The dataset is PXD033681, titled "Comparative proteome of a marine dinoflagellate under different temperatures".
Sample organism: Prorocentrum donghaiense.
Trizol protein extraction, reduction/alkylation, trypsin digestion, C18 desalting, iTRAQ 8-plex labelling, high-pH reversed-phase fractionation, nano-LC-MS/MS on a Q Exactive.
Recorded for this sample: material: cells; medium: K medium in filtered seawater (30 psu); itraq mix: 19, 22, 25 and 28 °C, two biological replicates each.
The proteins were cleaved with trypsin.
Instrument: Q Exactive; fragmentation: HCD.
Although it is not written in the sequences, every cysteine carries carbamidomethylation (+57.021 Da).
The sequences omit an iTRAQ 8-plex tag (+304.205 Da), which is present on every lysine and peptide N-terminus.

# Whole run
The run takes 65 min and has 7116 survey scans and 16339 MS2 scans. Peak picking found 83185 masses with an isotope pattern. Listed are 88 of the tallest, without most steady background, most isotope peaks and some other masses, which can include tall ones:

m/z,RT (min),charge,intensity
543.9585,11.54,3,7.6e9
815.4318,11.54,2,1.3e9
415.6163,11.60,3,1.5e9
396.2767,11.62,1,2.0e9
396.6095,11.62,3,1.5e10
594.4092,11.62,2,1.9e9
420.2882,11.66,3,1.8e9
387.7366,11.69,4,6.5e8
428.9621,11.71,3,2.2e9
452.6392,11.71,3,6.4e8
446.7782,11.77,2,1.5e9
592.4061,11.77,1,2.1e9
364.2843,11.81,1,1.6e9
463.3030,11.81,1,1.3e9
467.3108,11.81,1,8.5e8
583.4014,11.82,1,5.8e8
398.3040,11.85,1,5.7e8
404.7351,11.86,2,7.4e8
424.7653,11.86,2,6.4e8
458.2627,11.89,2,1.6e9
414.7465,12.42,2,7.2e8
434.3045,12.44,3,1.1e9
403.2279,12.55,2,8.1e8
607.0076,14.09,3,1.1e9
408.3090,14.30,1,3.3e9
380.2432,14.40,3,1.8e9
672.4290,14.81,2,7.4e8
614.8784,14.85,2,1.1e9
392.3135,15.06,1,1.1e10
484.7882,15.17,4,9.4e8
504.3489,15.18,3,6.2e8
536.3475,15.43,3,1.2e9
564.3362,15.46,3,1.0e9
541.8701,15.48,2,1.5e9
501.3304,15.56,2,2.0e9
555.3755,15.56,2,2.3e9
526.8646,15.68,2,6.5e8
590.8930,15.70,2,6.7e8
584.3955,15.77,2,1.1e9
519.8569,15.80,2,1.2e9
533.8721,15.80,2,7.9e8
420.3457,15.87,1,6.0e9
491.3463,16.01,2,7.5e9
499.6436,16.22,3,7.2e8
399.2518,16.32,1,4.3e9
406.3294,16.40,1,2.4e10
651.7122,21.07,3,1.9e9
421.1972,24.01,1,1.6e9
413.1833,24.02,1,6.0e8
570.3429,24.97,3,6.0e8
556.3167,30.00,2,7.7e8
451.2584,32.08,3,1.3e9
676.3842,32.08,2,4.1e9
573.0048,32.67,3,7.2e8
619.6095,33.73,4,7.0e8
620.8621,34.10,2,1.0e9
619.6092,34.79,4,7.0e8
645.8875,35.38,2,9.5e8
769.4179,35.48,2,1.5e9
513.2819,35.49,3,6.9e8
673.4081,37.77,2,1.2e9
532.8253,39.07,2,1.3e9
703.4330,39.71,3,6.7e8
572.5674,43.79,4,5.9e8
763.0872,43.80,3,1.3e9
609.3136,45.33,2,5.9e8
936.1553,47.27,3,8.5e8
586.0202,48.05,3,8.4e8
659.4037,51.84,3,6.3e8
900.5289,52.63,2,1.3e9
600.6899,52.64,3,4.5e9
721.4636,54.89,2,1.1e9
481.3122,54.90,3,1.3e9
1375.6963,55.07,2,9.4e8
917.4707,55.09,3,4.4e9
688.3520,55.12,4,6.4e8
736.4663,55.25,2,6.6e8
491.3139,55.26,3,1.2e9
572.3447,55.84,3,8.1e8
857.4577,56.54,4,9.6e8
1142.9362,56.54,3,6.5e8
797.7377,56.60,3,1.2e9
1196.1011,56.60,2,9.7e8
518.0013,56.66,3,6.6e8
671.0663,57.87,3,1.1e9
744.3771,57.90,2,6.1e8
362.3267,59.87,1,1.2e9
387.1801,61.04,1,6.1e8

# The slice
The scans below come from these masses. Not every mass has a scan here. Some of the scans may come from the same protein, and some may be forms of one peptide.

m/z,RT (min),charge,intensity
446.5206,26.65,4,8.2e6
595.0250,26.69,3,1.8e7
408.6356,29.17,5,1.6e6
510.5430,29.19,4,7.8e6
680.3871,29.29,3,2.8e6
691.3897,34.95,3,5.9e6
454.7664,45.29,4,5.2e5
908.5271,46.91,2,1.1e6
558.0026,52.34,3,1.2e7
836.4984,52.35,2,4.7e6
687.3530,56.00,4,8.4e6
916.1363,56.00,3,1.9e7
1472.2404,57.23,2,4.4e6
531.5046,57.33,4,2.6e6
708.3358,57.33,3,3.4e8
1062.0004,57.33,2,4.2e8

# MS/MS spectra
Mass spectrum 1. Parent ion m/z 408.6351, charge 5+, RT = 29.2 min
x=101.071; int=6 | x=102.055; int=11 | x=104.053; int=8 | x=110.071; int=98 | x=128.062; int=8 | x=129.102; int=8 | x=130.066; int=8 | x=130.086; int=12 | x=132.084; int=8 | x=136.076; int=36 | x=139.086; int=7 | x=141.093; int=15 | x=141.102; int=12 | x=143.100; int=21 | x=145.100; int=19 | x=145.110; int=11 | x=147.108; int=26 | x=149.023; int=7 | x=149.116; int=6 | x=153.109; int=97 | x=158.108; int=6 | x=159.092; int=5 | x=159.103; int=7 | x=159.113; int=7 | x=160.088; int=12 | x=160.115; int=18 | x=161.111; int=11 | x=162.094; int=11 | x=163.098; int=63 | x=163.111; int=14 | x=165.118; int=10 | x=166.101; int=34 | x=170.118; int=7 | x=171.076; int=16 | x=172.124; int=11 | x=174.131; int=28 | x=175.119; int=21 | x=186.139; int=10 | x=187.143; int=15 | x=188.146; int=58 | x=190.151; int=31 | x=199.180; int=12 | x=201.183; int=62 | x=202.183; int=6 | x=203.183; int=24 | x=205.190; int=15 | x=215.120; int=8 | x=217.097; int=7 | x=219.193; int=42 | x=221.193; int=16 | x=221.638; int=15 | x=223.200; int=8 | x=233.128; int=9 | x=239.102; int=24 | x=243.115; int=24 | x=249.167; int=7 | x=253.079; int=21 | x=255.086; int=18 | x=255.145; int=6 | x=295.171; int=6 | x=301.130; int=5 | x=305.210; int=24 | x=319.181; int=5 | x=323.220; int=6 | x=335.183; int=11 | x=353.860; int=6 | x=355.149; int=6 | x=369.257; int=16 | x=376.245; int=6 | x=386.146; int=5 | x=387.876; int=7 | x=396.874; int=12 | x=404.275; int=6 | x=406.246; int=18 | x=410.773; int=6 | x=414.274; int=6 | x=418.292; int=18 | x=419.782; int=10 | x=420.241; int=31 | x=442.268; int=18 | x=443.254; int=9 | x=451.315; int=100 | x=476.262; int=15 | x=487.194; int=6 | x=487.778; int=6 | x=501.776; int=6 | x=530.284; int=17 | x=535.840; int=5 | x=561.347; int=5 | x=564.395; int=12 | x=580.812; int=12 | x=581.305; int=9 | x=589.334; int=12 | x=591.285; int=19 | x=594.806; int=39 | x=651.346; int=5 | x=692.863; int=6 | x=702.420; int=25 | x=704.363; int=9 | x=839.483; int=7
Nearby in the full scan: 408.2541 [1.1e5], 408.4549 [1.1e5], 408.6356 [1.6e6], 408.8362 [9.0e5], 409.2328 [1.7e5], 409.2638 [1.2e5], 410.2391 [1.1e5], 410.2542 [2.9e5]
What each peak is:
Imm-E	102.055
Imm-H	110.071
Imm-Y	136.076
b1++	221.638
b2++	295.171
intact tag	305.210
b6+++	353.860
b7+++	396.874
a1	414.274
b4++	420.241
b1	442.268
y1	451.315
internal-HYGE	487.194
b5++	501.776
b6++	530.284
a2	561.347
b2	589.334
b7++	594.806
b8++	651.346
b9-H2O++	692.863
b3	702.420
b4	839.483
Sequences that fit:
- HFIHYGELTSVK (0.99)
Protein: RRM domain-containing protein (PCOR1329_LOCUS36359, A0ABN9T7J0, Prorocentrum cordatum)

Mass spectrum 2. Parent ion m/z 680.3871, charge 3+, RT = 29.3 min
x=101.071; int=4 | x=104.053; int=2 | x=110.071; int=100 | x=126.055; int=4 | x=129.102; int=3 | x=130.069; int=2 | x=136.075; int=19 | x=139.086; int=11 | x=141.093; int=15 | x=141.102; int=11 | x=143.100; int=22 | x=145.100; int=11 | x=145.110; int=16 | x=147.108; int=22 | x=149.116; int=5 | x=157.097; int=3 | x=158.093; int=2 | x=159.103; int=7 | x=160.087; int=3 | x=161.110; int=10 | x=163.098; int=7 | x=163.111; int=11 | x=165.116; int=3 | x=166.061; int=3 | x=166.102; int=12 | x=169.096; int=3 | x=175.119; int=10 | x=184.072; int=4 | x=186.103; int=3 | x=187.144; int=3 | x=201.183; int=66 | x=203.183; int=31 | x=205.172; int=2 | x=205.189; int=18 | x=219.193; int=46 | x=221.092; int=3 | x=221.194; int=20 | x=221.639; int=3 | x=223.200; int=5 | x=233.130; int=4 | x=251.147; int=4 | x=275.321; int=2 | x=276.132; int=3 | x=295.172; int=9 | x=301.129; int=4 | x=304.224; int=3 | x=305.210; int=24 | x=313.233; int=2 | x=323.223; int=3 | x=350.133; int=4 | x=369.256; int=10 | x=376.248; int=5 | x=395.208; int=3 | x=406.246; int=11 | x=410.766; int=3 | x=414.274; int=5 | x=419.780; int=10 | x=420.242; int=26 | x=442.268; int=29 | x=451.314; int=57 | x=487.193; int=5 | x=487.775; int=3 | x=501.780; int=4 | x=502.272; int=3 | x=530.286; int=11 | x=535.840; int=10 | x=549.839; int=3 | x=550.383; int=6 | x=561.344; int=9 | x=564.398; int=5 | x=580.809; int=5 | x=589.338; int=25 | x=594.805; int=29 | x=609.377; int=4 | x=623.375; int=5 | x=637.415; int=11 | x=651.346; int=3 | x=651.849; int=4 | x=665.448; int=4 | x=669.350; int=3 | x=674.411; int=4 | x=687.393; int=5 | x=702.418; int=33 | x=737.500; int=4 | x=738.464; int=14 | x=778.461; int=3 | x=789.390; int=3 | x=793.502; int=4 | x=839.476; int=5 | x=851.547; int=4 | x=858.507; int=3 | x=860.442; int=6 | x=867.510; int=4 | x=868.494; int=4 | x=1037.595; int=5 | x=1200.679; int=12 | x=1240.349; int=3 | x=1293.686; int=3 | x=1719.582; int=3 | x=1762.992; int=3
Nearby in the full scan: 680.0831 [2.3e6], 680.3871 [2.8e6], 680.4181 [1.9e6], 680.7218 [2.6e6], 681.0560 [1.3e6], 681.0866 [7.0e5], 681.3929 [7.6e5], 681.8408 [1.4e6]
Same neutral mass as scan 1, in a different charge state and at about the same time. The peaks in common include scan 1's b3, b4, b4++, b5++, b6++, b7++, b8++ and y1.
What each peak is:
Imm-H	110.071
Imm-Y	136.075
internal-YG	221.092
b1++	221.639
internal-IH	251.147
b2++	295.172
internal-HY	301.129
intact tag	305.210
internal-YGE	350.133
a1	414.274
b4++	420.242
b1	442.268
y1	451.314
internal-HYGE	487.193
b5++	501.780
b6++	530.286
y2	550.383
a2	561.344
b2	589.338
b7++	594.805
y3	637.415
b8++	651.346
b8++ 13C	651.849
b3	702.418
y4	738.464
b4	839.476
y5	851.547
y7	1037.595
y8	1200.679
Sequences that fit:
- HFIHYGELTSVK (0.99)
Protein: RRM domain-containing protein (PCOR1329_LOCUS36359, A0ABN9T7J0, Prorocentrum cordatum)

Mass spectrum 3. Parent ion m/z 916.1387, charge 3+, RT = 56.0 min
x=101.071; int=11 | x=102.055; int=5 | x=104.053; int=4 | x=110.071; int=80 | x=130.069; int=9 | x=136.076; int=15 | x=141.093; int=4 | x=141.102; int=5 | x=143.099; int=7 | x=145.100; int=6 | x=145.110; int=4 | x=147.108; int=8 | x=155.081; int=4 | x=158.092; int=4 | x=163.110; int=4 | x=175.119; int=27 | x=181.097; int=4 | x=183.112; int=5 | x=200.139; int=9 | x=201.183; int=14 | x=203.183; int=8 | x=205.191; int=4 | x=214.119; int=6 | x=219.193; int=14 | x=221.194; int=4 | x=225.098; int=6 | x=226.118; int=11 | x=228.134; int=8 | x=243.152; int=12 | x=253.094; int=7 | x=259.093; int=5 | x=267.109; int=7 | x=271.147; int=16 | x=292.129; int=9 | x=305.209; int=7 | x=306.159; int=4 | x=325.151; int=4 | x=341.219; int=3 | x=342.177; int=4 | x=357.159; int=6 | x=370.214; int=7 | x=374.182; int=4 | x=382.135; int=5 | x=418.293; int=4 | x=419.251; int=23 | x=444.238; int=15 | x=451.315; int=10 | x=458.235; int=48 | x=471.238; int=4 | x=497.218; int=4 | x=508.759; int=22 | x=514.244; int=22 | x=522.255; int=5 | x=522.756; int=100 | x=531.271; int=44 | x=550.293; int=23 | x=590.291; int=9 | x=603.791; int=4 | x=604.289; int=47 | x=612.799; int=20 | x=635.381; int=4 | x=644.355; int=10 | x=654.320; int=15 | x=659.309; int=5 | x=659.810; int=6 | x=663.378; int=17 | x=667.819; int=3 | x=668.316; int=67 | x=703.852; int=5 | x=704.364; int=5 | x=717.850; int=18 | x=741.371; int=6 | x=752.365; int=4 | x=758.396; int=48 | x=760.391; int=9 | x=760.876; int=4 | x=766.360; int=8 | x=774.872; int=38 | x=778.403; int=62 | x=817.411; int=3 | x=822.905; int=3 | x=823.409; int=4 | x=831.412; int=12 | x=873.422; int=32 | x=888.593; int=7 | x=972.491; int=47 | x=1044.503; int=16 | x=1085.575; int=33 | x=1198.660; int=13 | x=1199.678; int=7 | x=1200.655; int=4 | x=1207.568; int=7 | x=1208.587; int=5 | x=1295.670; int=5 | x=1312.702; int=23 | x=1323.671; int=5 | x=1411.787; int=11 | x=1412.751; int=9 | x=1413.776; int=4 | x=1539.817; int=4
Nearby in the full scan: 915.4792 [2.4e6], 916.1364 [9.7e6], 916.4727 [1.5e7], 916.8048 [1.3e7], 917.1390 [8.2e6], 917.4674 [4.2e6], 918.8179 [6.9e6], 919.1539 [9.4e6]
What each peak is:
Imm-Q	101.071
Imm-E	102.055
Imm-M	104.053
Imm-H	110.071
Imm-Y	136.076
internal-PG	155.081
y1-NH3	158.092
y1	175.119
internal-QV-CO	200.139
internal-VN	214.119
internal-DH-CO	225.098
internal-PGA	226.118
internal-QV	228.134
internal-DH	253.094
internal-HE	267.109
internal-YQ	292.129
y2	306.159
internal-NLL	341.219
internal-QVN	342.177
internal-PGAM	357.159
internal-DHE	382.135
b1	419.251
b5++	458.235
internal-MIDH	497.218
y5-NH3	514.244
b6++	522.756
y5	531.271
b2	550.293
b7++	604.289
a3	635.381
y6	644.355
b8-H2O++	659.309
b8-NH3++	659.810
b3	663.378
b8++	668.316
b9++	717.850
y7-NH3	741.371
y7	758.396
b4-H2O	760.391
b10-NH3++	766.360
b10++	774.872
b4	778.403
b11-NH3++	822.905
b11-NH3++ 13C	823.409
b11++	831.412
y8	873.422
y9	972.491
b6	1044.503
y10	1085.575
y11	1198.660
b7	1207.568
y12-NH3	1295.670
y12	1312.702
y14	1539.817
Sequences that fit:
- NMIDHEYQVNLLVDNLPGAMR (0.99)
Protein: Transmembrane 9 superfamily member (PCOR1329_LOCUS76586, A0ABN9XLF5, Prorocentrum cordatum)

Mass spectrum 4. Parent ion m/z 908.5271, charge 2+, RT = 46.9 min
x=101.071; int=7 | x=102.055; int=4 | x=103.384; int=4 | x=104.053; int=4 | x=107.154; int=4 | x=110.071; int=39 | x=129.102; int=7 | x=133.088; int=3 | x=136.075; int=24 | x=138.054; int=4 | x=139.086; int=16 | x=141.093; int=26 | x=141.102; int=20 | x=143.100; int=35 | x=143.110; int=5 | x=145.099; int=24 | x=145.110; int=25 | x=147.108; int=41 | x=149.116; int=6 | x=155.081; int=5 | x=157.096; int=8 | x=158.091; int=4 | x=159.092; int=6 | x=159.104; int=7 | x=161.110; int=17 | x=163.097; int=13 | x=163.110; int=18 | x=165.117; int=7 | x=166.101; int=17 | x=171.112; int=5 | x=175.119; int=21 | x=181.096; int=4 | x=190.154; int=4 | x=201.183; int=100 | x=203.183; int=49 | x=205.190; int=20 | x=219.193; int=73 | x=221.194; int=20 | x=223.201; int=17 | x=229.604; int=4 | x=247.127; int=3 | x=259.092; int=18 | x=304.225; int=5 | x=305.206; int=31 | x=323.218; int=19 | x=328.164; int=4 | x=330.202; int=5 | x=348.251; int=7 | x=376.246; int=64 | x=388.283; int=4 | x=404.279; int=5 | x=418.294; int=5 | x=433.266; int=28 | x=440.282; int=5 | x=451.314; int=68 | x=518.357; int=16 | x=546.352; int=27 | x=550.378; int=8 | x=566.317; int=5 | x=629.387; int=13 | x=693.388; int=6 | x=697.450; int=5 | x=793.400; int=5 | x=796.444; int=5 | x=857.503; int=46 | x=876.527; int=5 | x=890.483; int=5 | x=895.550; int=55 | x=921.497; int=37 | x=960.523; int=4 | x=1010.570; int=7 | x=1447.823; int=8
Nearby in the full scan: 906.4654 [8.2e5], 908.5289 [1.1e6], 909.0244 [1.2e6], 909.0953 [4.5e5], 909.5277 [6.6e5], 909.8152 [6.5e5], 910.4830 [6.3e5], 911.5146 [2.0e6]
What each peak is:
Imm-M	104.053
a1	348.251
b1	376.246
b2	433.266
y1	451.314
a3	518.357
b3	546.352
y2	550.378
b4-CH4SO	629.387
b4	693.388
y3	697.450
b6-CH4SO	857.503
precursor-CH4SO++	876.527
y5	895.550
b6	921.497
y6	1010.570
Sequences that fit:
- AGIM(+15.99)LDPTFVK (0.99)
Protein: Glyceraldehyde-3-phosphate dehydrogenase (GAPDH, T2B2L6, Prorocentrum donghaiense)

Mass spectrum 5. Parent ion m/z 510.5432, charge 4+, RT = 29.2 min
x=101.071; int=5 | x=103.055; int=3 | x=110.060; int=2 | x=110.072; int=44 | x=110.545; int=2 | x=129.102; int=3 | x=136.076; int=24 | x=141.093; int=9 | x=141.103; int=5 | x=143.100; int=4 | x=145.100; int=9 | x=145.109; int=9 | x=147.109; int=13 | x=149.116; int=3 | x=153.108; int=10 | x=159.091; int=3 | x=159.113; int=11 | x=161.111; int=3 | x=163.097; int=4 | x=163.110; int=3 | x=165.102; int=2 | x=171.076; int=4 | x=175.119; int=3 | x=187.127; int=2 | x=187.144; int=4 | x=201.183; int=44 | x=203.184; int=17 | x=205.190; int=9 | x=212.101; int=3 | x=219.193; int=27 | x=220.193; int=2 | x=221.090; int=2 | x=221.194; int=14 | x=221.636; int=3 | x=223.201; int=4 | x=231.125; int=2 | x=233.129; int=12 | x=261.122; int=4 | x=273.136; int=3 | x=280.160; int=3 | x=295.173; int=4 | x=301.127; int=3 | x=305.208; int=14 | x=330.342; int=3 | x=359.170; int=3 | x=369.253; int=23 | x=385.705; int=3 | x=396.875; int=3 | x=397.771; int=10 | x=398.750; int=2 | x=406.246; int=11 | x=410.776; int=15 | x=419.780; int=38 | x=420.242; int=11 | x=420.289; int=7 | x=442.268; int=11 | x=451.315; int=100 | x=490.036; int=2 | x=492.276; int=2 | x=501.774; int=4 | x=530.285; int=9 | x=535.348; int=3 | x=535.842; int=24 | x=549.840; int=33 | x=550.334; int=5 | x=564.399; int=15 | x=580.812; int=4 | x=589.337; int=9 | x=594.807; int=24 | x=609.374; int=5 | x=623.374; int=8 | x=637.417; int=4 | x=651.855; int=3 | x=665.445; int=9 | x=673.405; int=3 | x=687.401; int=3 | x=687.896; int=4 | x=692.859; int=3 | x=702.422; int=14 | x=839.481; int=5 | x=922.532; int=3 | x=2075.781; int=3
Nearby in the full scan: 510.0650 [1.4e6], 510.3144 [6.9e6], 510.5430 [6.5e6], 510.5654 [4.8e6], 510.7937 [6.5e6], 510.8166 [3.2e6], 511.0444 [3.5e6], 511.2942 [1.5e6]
Same neutral mass as scan 2, in a different charge state and at about the same time. Recurring here: scan 2's b3, b4, b4++, b5++, b6++, b7++, y1 and y3.
What each peak is:
Imm-H	110.072
Imm-Y	136.076
b1++	221.636
b2++	295.173
b7+++	396.875
b4++	420.242
b1	442.268
y1	451.315
b5++	501.774
b6++	530.285
b2	589.337
b7++	594.807
y3	637.417
b9-H2O++	692.859
b3	702.422
b4	839.481
Sequences that fit:
- HFIHYGELTSVK (0.99)
Protein: RRM domain-containing protein (PCOR1329_LOCUS36359, A0ABN9T7J0, Prorocentrum cordatum)

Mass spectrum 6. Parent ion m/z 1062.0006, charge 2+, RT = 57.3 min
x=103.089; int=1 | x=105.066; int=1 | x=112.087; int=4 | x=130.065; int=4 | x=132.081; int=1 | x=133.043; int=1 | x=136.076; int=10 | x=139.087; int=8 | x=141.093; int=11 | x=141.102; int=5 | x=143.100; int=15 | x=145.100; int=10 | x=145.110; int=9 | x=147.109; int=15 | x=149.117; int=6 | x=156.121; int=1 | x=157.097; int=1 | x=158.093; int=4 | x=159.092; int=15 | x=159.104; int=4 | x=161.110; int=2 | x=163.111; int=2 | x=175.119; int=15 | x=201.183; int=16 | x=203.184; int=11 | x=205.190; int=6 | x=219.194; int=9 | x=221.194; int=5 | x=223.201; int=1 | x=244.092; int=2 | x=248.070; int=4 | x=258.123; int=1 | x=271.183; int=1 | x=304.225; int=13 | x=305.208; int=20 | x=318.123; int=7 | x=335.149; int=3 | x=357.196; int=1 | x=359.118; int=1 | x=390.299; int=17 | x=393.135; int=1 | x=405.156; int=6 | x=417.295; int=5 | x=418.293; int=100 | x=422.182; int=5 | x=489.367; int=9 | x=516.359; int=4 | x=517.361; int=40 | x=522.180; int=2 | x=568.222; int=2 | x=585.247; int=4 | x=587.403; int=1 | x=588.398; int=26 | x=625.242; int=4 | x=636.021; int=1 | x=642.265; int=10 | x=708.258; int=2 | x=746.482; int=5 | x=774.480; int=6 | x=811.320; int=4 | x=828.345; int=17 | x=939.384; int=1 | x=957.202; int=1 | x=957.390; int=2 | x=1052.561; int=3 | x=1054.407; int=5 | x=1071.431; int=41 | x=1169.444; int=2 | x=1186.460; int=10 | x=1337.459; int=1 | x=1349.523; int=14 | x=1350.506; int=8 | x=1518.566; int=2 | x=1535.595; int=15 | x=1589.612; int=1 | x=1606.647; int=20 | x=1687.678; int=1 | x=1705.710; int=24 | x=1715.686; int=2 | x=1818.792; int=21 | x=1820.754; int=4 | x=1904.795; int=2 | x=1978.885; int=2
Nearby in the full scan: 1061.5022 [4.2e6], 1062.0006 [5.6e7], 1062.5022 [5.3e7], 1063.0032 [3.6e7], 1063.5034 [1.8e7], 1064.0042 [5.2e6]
What each peak is:
Imm-R-NH3	112.087
Imm-C(cam)	133.043
Imm-Y	136.076
y1-NH3	158.093
Imm-W	159.092
y1	175.119
internal-NE	244.092
internal-SC	248.070
internal-AW	258.123
y2-NH3	318.123
y2	335.149
internal-DNE	359.118
a1	390.299
y3-NH3	405.156
b1	418.293
y3	422.182
a2	489.367
b2	517.361
internal-YDNE	522.180
y4-NH3	568.222
y4	585.247
b3	588.398
y5-NH3	625.242
y5	642.265
a4	746.482
b4	774.480
y6-NH3	811.320
y6	828.345
y7-H2O	939.384
y7	957.390
b6	1052.561
y8-NH3	1054.407
y8	1071.431
y9-NH3	1169.444
y9	1186.460
y10	1349.523
y11-NH3	1518.566
y11	1535.595
y12-NH3	1589.612
y12	1606.647
y13-H2O	1687.678
y13	1705.710
Sequences that fit:
- LVAWYDNEWGYSCR (0.99)
Protein: Glyceraldehyde-3-phosphate dehydrogenase (GAPDH, T2B2L6, Prorocentrum donghaiense)

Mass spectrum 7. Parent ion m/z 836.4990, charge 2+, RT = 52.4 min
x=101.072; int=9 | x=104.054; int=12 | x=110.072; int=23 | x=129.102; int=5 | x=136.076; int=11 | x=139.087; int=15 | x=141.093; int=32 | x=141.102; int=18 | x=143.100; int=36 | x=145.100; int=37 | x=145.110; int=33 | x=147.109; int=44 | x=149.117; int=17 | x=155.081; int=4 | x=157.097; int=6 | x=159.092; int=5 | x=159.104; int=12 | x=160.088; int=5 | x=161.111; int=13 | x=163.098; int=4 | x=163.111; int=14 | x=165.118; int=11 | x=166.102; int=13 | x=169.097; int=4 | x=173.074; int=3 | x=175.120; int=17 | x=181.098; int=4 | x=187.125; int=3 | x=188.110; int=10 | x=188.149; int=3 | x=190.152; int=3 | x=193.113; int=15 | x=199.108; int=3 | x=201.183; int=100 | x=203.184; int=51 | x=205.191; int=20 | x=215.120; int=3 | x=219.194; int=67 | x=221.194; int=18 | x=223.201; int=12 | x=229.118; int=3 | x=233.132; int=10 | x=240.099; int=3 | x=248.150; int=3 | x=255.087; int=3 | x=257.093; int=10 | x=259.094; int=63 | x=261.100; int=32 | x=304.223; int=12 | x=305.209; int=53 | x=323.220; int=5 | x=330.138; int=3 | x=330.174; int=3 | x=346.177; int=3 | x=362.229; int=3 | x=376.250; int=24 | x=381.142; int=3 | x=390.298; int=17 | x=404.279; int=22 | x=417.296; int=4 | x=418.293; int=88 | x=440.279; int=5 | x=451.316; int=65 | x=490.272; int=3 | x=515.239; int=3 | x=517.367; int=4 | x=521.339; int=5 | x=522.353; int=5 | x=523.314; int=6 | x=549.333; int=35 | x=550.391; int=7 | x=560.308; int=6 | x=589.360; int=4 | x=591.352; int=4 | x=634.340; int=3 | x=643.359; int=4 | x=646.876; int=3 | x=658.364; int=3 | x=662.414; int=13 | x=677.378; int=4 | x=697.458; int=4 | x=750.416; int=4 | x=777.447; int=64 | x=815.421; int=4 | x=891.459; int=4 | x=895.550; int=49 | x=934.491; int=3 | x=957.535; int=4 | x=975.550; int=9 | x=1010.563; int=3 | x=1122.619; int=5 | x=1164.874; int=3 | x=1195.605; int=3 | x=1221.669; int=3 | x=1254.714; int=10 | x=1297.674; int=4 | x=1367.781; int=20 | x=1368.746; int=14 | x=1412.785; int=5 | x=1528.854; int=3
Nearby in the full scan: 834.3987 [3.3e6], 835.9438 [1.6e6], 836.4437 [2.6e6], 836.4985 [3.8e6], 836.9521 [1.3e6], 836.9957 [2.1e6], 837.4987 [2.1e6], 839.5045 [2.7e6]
Compared with scan 4, this peptide measures about 144.06 Da lighter. The peaks in common include scan 4's y1, y2, y3, y5 and y6. Shifted by that mass: that scan's b4 to 549.333 (b2 here), b6 to 777.447 (b4 here).
What each peak is:
Imm-M	104.054
intact tag	305.209
a1	390.298
b1	418.293
y1	451.316
a2	521.339
b2	549.333
y2	550.391
b3	662.414
y3	697.458
b4	777.447
y5	895.550
b6-H2O	957.535
b6	975.550
y6	1010.563
b7	1122.619
b8	1221.669
y8	1254.714
Sequences that fit:
- IMLDPTFVK (0.99)
Protein: Glyceraldehyde-3-phosphate dehydrogenase (GAPDH, T2B2L6, Prorocentrum donghaiense)

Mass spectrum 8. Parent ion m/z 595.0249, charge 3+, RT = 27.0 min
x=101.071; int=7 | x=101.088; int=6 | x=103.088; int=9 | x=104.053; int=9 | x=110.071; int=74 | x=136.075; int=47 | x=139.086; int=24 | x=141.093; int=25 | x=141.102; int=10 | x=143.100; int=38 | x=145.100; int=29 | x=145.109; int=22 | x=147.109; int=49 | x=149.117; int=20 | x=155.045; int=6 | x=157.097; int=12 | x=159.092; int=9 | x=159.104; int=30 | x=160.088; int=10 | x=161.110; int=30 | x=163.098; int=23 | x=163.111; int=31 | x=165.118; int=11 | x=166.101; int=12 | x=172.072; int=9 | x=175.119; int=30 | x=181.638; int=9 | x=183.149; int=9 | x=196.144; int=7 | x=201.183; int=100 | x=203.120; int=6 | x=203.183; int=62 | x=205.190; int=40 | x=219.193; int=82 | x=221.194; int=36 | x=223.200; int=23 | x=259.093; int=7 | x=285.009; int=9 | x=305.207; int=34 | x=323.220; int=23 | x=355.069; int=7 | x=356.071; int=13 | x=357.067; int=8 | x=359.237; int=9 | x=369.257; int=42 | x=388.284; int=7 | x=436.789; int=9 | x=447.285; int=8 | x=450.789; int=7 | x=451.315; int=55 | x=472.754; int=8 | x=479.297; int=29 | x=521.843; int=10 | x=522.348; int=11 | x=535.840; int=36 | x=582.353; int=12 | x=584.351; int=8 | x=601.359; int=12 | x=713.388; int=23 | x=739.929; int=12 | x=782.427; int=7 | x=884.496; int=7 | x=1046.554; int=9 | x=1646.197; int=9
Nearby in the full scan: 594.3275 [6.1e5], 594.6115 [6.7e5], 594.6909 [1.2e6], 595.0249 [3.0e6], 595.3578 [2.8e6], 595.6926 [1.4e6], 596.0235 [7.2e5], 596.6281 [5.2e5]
What each peak is:
Imm-M	104.053
Imm-Y	136.075
intact tag	305.207
b1++	369.257
b2++	450.789
y1	451.315
b3++	479.297
b4++	535.840
y2	582.353
b5++	601.359
y3	713.388
y6	1046.554
Sequences that fit:
- KYGIMMK (0.90)
Protein: Ubiquitin-like domain-containing protein (PCOR1329_LOCUS24594, A0ABN9RXI6, Prorocentrum cordatum)

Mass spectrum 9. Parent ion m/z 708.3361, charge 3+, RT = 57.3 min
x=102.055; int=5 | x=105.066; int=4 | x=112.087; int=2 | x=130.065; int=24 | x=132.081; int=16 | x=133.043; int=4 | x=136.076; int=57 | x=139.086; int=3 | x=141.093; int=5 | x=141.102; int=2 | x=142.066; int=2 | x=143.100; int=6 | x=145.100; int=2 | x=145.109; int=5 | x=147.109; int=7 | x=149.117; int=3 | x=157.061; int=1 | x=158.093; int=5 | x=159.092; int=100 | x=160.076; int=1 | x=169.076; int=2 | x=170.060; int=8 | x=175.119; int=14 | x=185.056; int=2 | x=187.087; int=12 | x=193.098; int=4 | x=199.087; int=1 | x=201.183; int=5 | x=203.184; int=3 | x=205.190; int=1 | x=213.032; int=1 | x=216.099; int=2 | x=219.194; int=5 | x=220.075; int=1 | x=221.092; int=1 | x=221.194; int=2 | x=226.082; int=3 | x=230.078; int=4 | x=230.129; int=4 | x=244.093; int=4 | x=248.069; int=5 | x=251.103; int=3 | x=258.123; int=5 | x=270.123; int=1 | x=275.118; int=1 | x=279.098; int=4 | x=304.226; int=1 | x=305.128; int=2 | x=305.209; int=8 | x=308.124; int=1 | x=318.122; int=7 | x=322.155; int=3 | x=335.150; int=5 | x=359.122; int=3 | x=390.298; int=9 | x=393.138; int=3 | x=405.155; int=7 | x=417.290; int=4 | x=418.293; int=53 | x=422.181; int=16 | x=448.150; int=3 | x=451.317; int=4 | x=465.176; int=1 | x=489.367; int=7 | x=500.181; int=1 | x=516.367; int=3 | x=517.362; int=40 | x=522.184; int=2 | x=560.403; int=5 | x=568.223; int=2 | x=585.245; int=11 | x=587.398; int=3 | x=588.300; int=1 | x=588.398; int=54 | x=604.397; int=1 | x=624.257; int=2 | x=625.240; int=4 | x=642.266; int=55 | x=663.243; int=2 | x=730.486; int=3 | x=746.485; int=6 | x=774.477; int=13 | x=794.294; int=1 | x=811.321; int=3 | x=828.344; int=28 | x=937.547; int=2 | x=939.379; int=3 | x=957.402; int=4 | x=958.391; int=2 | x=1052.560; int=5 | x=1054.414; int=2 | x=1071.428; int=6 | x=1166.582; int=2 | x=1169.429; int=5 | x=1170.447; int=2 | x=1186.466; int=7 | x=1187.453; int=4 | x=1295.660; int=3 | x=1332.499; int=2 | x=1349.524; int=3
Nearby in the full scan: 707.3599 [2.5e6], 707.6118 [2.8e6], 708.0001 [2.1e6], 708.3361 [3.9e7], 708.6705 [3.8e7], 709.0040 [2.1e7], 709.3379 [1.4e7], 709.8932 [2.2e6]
Same neutral mass as scan 6, in a different charge state and at about the same time. Shared peaks include scan 6's y3, y4, y5, y6, y7, y8, y9 and y10.
What each peak is:
Imm-E	102.055
Imm-R-NH3	112.087
Imm-C(cam)	133.043
Imm-Y	136.076
y1-NH3	158.093
Imm-W	159.092
y1	175.119
internal-GY-CO	193.098
internal-NE-CO	216.099
internal-SC-CO	220.075
internal-GY	221.092
internal-NE-H2O	226.082
internal-DN	230.078
internal-AW-CO	230.129
internal-NE	244.093
internal-SC	248.069
internal-YS	251.103
internal-AW	258.123
internal-YD	279.098
internal-GYS	308.124
y2-NH3	318.122
y2	335.150
internal-DNE	359.122
a1	390.298
internal-YDN	393.138
y3-NH3	405.155
b1	418.293
y3	422.181
internal-WYD	465.176
a2	489.367
b2	517.362
internal-YDNE	522.184
a3	560.403
y4-NH3	568.223
y4	585.245
b3	588.398
y5-H2O	624.257
y5-NH3	625.240
y5	642.266
a4	746.485
b4	774.477
y6-NH3	811.321
y6	828.344
b5	937.547
y7-H2O	939.379
y7	957.402
b6	1052.560
y8-NH3	1054.414
y8	1071.428
y9-NH3	1169.429
y9	1186.466
b8	1295.660
y10-NH3	1332.499
y10	1349.524
Sequences that fit:
- LVAWYDNEWGYSCR (0.99)
Protein: Glyceraldehyde-3-phosphate dehydrogenase (GAPDH, T2B2L6, Prorocentrum donghaiense)

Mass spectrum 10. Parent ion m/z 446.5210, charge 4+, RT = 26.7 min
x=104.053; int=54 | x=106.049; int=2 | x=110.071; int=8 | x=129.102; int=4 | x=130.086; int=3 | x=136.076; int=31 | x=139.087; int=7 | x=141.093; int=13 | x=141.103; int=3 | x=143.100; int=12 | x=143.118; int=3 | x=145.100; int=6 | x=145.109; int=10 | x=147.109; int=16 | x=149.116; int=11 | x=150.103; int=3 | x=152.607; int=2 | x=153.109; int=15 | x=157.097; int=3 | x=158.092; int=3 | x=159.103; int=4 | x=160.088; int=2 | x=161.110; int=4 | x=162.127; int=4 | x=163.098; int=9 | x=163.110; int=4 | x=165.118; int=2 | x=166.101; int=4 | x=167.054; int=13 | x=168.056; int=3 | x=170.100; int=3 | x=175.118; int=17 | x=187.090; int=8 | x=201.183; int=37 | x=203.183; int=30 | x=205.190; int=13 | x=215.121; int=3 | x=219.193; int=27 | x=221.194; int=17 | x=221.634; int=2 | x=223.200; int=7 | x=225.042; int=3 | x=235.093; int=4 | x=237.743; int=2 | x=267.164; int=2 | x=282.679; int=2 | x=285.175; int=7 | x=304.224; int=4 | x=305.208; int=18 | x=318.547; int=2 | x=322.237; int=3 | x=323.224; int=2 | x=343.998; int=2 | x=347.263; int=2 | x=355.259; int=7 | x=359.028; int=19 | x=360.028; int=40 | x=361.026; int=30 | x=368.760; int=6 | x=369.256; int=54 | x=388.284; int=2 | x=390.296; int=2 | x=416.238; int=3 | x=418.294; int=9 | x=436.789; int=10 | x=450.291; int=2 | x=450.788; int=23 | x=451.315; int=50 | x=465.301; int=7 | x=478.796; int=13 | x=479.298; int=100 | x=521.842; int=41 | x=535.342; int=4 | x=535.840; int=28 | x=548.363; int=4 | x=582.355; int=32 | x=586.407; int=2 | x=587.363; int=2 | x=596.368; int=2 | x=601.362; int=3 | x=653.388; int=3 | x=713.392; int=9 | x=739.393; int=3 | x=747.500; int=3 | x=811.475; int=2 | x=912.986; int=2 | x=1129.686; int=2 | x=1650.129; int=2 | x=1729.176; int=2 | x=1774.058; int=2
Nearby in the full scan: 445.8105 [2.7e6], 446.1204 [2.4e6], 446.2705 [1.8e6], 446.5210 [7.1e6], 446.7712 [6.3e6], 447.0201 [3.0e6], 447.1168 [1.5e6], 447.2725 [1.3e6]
The same neutral mass as scan 8, in a different charge state and at about the same time. The peaks in common include scan 8's b1++, b2++, b3++, b4++, b5++, y1, y2 and y3.
What each peak is:
Imm-M	104.053
Imm-Y	136.076
intact tag	305.208
b1++	369.256
b2++	450.788
y1	451.315
b3++	479.298
b4++	535.840
y2	582.355
b5++	601.362
y3	713.392
Sequences that fit:
- KYGIMMK (0.98)
Protein: Ubiquitin-like domain-containing protein (PCOR1329_LOCUS24594, A0ABN9RXI6, Prorocentrum cordatum)

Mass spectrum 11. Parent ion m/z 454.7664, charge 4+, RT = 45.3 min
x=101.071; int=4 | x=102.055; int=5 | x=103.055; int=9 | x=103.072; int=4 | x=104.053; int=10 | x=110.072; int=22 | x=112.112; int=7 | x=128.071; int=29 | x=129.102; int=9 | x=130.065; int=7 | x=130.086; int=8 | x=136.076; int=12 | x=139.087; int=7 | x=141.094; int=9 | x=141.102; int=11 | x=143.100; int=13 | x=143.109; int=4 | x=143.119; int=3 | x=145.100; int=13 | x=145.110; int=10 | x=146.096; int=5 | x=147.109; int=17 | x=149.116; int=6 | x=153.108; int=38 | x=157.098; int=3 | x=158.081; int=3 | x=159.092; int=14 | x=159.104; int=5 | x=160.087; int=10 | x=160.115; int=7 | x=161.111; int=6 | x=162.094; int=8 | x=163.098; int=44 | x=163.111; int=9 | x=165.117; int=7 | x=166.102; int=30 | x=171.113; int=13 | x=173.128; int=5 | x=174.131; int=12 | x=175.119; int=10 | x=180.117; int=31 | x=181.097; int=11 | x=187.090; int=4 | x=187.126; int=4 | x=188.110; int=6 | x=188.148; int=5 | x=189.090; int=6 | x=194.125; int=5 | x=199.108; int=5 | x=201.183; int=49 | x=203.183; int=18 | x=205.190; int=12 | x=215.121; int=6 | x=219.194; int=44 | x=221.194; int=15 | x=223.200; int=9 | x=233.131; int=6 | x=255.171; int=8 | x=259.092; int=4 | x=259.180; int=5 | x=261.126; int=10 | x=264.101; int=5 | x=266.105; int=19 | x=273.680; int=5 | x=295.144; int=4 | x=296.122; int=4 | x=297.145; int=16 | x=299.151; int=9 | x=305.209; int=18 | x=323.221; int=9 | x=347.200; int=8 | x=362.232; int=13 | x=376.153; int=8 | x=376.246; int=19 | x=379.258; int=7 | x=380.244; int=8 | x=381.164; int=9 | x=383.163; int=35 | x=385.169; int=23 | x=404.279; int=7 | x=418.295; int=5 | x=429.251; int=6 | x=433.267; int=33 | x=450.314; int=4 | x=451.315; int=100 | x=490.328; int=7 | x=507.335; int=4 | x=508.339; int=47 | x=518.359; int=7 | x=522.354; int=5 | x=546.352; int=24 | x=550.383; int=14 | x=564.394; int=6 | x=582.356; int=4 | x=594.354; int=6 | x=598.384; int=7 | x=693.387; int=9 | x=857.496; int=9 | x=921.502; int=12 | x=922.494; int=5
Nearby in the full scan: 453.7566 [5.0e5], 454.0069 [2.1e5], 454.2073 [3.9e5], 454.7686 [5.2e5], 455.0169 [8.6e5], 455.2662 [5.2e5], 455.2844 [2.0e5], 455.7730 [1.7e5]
Same neutral mass as scan 4, in a different charge state, but 2 min earlier. Recurring here: scan 4's b1, b2, b3, b4, b6, y1 and y2.
What each peak is:
Imm-M	104.053
intact tag	305.209
b1	376.246
b2	433.267
y1	451.315
a3	518.359
b3	546.352
y2	550.383
b4	693.387
b6-CH4SO	857.496
b6	921.502
Sequences that fit:
- AGIM(+15.99)LDPTFVK (0.99)
Protein: Glyceraldehyde-3-phosphate dehydrogenase (GAPDH, T2B2L6, Prorocentrum donghaiense)

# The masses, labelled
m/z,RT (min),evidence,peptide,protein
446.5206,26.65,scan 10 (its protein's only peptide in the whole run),KYGIMMK,Ubiquitin-like domain-containing protein (A0ABN9RXI6) (rests on one peptide)
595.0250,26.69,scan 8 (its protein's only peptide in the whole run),KYGIMMK,Ubiquitin-like domain-containing protein (A0ABN9RXI6) (rests on one peptide)
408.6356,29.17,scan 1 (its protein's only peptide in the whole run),HFIHYGELTSVK,RRM domain-containing protein (A0ABN9T7J0) (rests on one peptide)
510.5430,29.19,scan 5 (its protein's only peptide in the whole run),HFIHYGELTSVK,RRM domain-containing protein (A0ABN9T7J0) (rests on one peptide)
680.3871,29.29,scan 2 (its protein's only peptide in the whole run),HFIHYGELTSVK,RRM domain-containing protein (A0ABN9T7J0) (rests on one peptide)
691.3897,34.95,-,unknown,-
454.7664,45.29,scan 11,AGIM(+15.99)LDPTFVK,GAPDH
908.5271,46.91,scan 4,AGIM(+15.99)LDPTFVK,GAPDH
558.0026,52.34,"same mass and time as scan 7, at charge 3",IMLDPTFVK,GAPDH
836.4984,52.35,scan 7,IMLDPTFVK,GAPDH
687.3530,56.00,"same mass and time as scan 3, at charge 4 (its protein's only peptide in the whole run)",NMIDHEYQVNLLVDNLPGAMR,Transmembrane 9 superfamily member (A0ABN9XLF5) (rests on one peptide)
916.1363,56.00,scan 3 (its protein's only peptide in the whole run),NMIDHEYQVNLLVDNLPGAMR,Transmembrane 9 superfamily member (A0ABN9XLF5) (rests on one peptide)
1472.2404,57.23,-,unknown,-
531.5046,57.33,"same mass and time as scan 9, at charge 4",LVAWYDNEWGYSCR,GAPDH
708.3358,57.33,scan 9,LVAWYDNEWGYSCR,GAPDH
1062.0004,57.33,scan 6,LVAWYDNEWGYSCR,GAPDH

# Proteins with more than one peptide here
- Scans 4, 6, 7, 9 and 11: 3 peptides of Glyceraldehyde-3-phosphate dehydrogenase (GAPDH, T2B2L6, Prorocentrum donghaiense). These scans cover residues 279-303 of its 317 residues.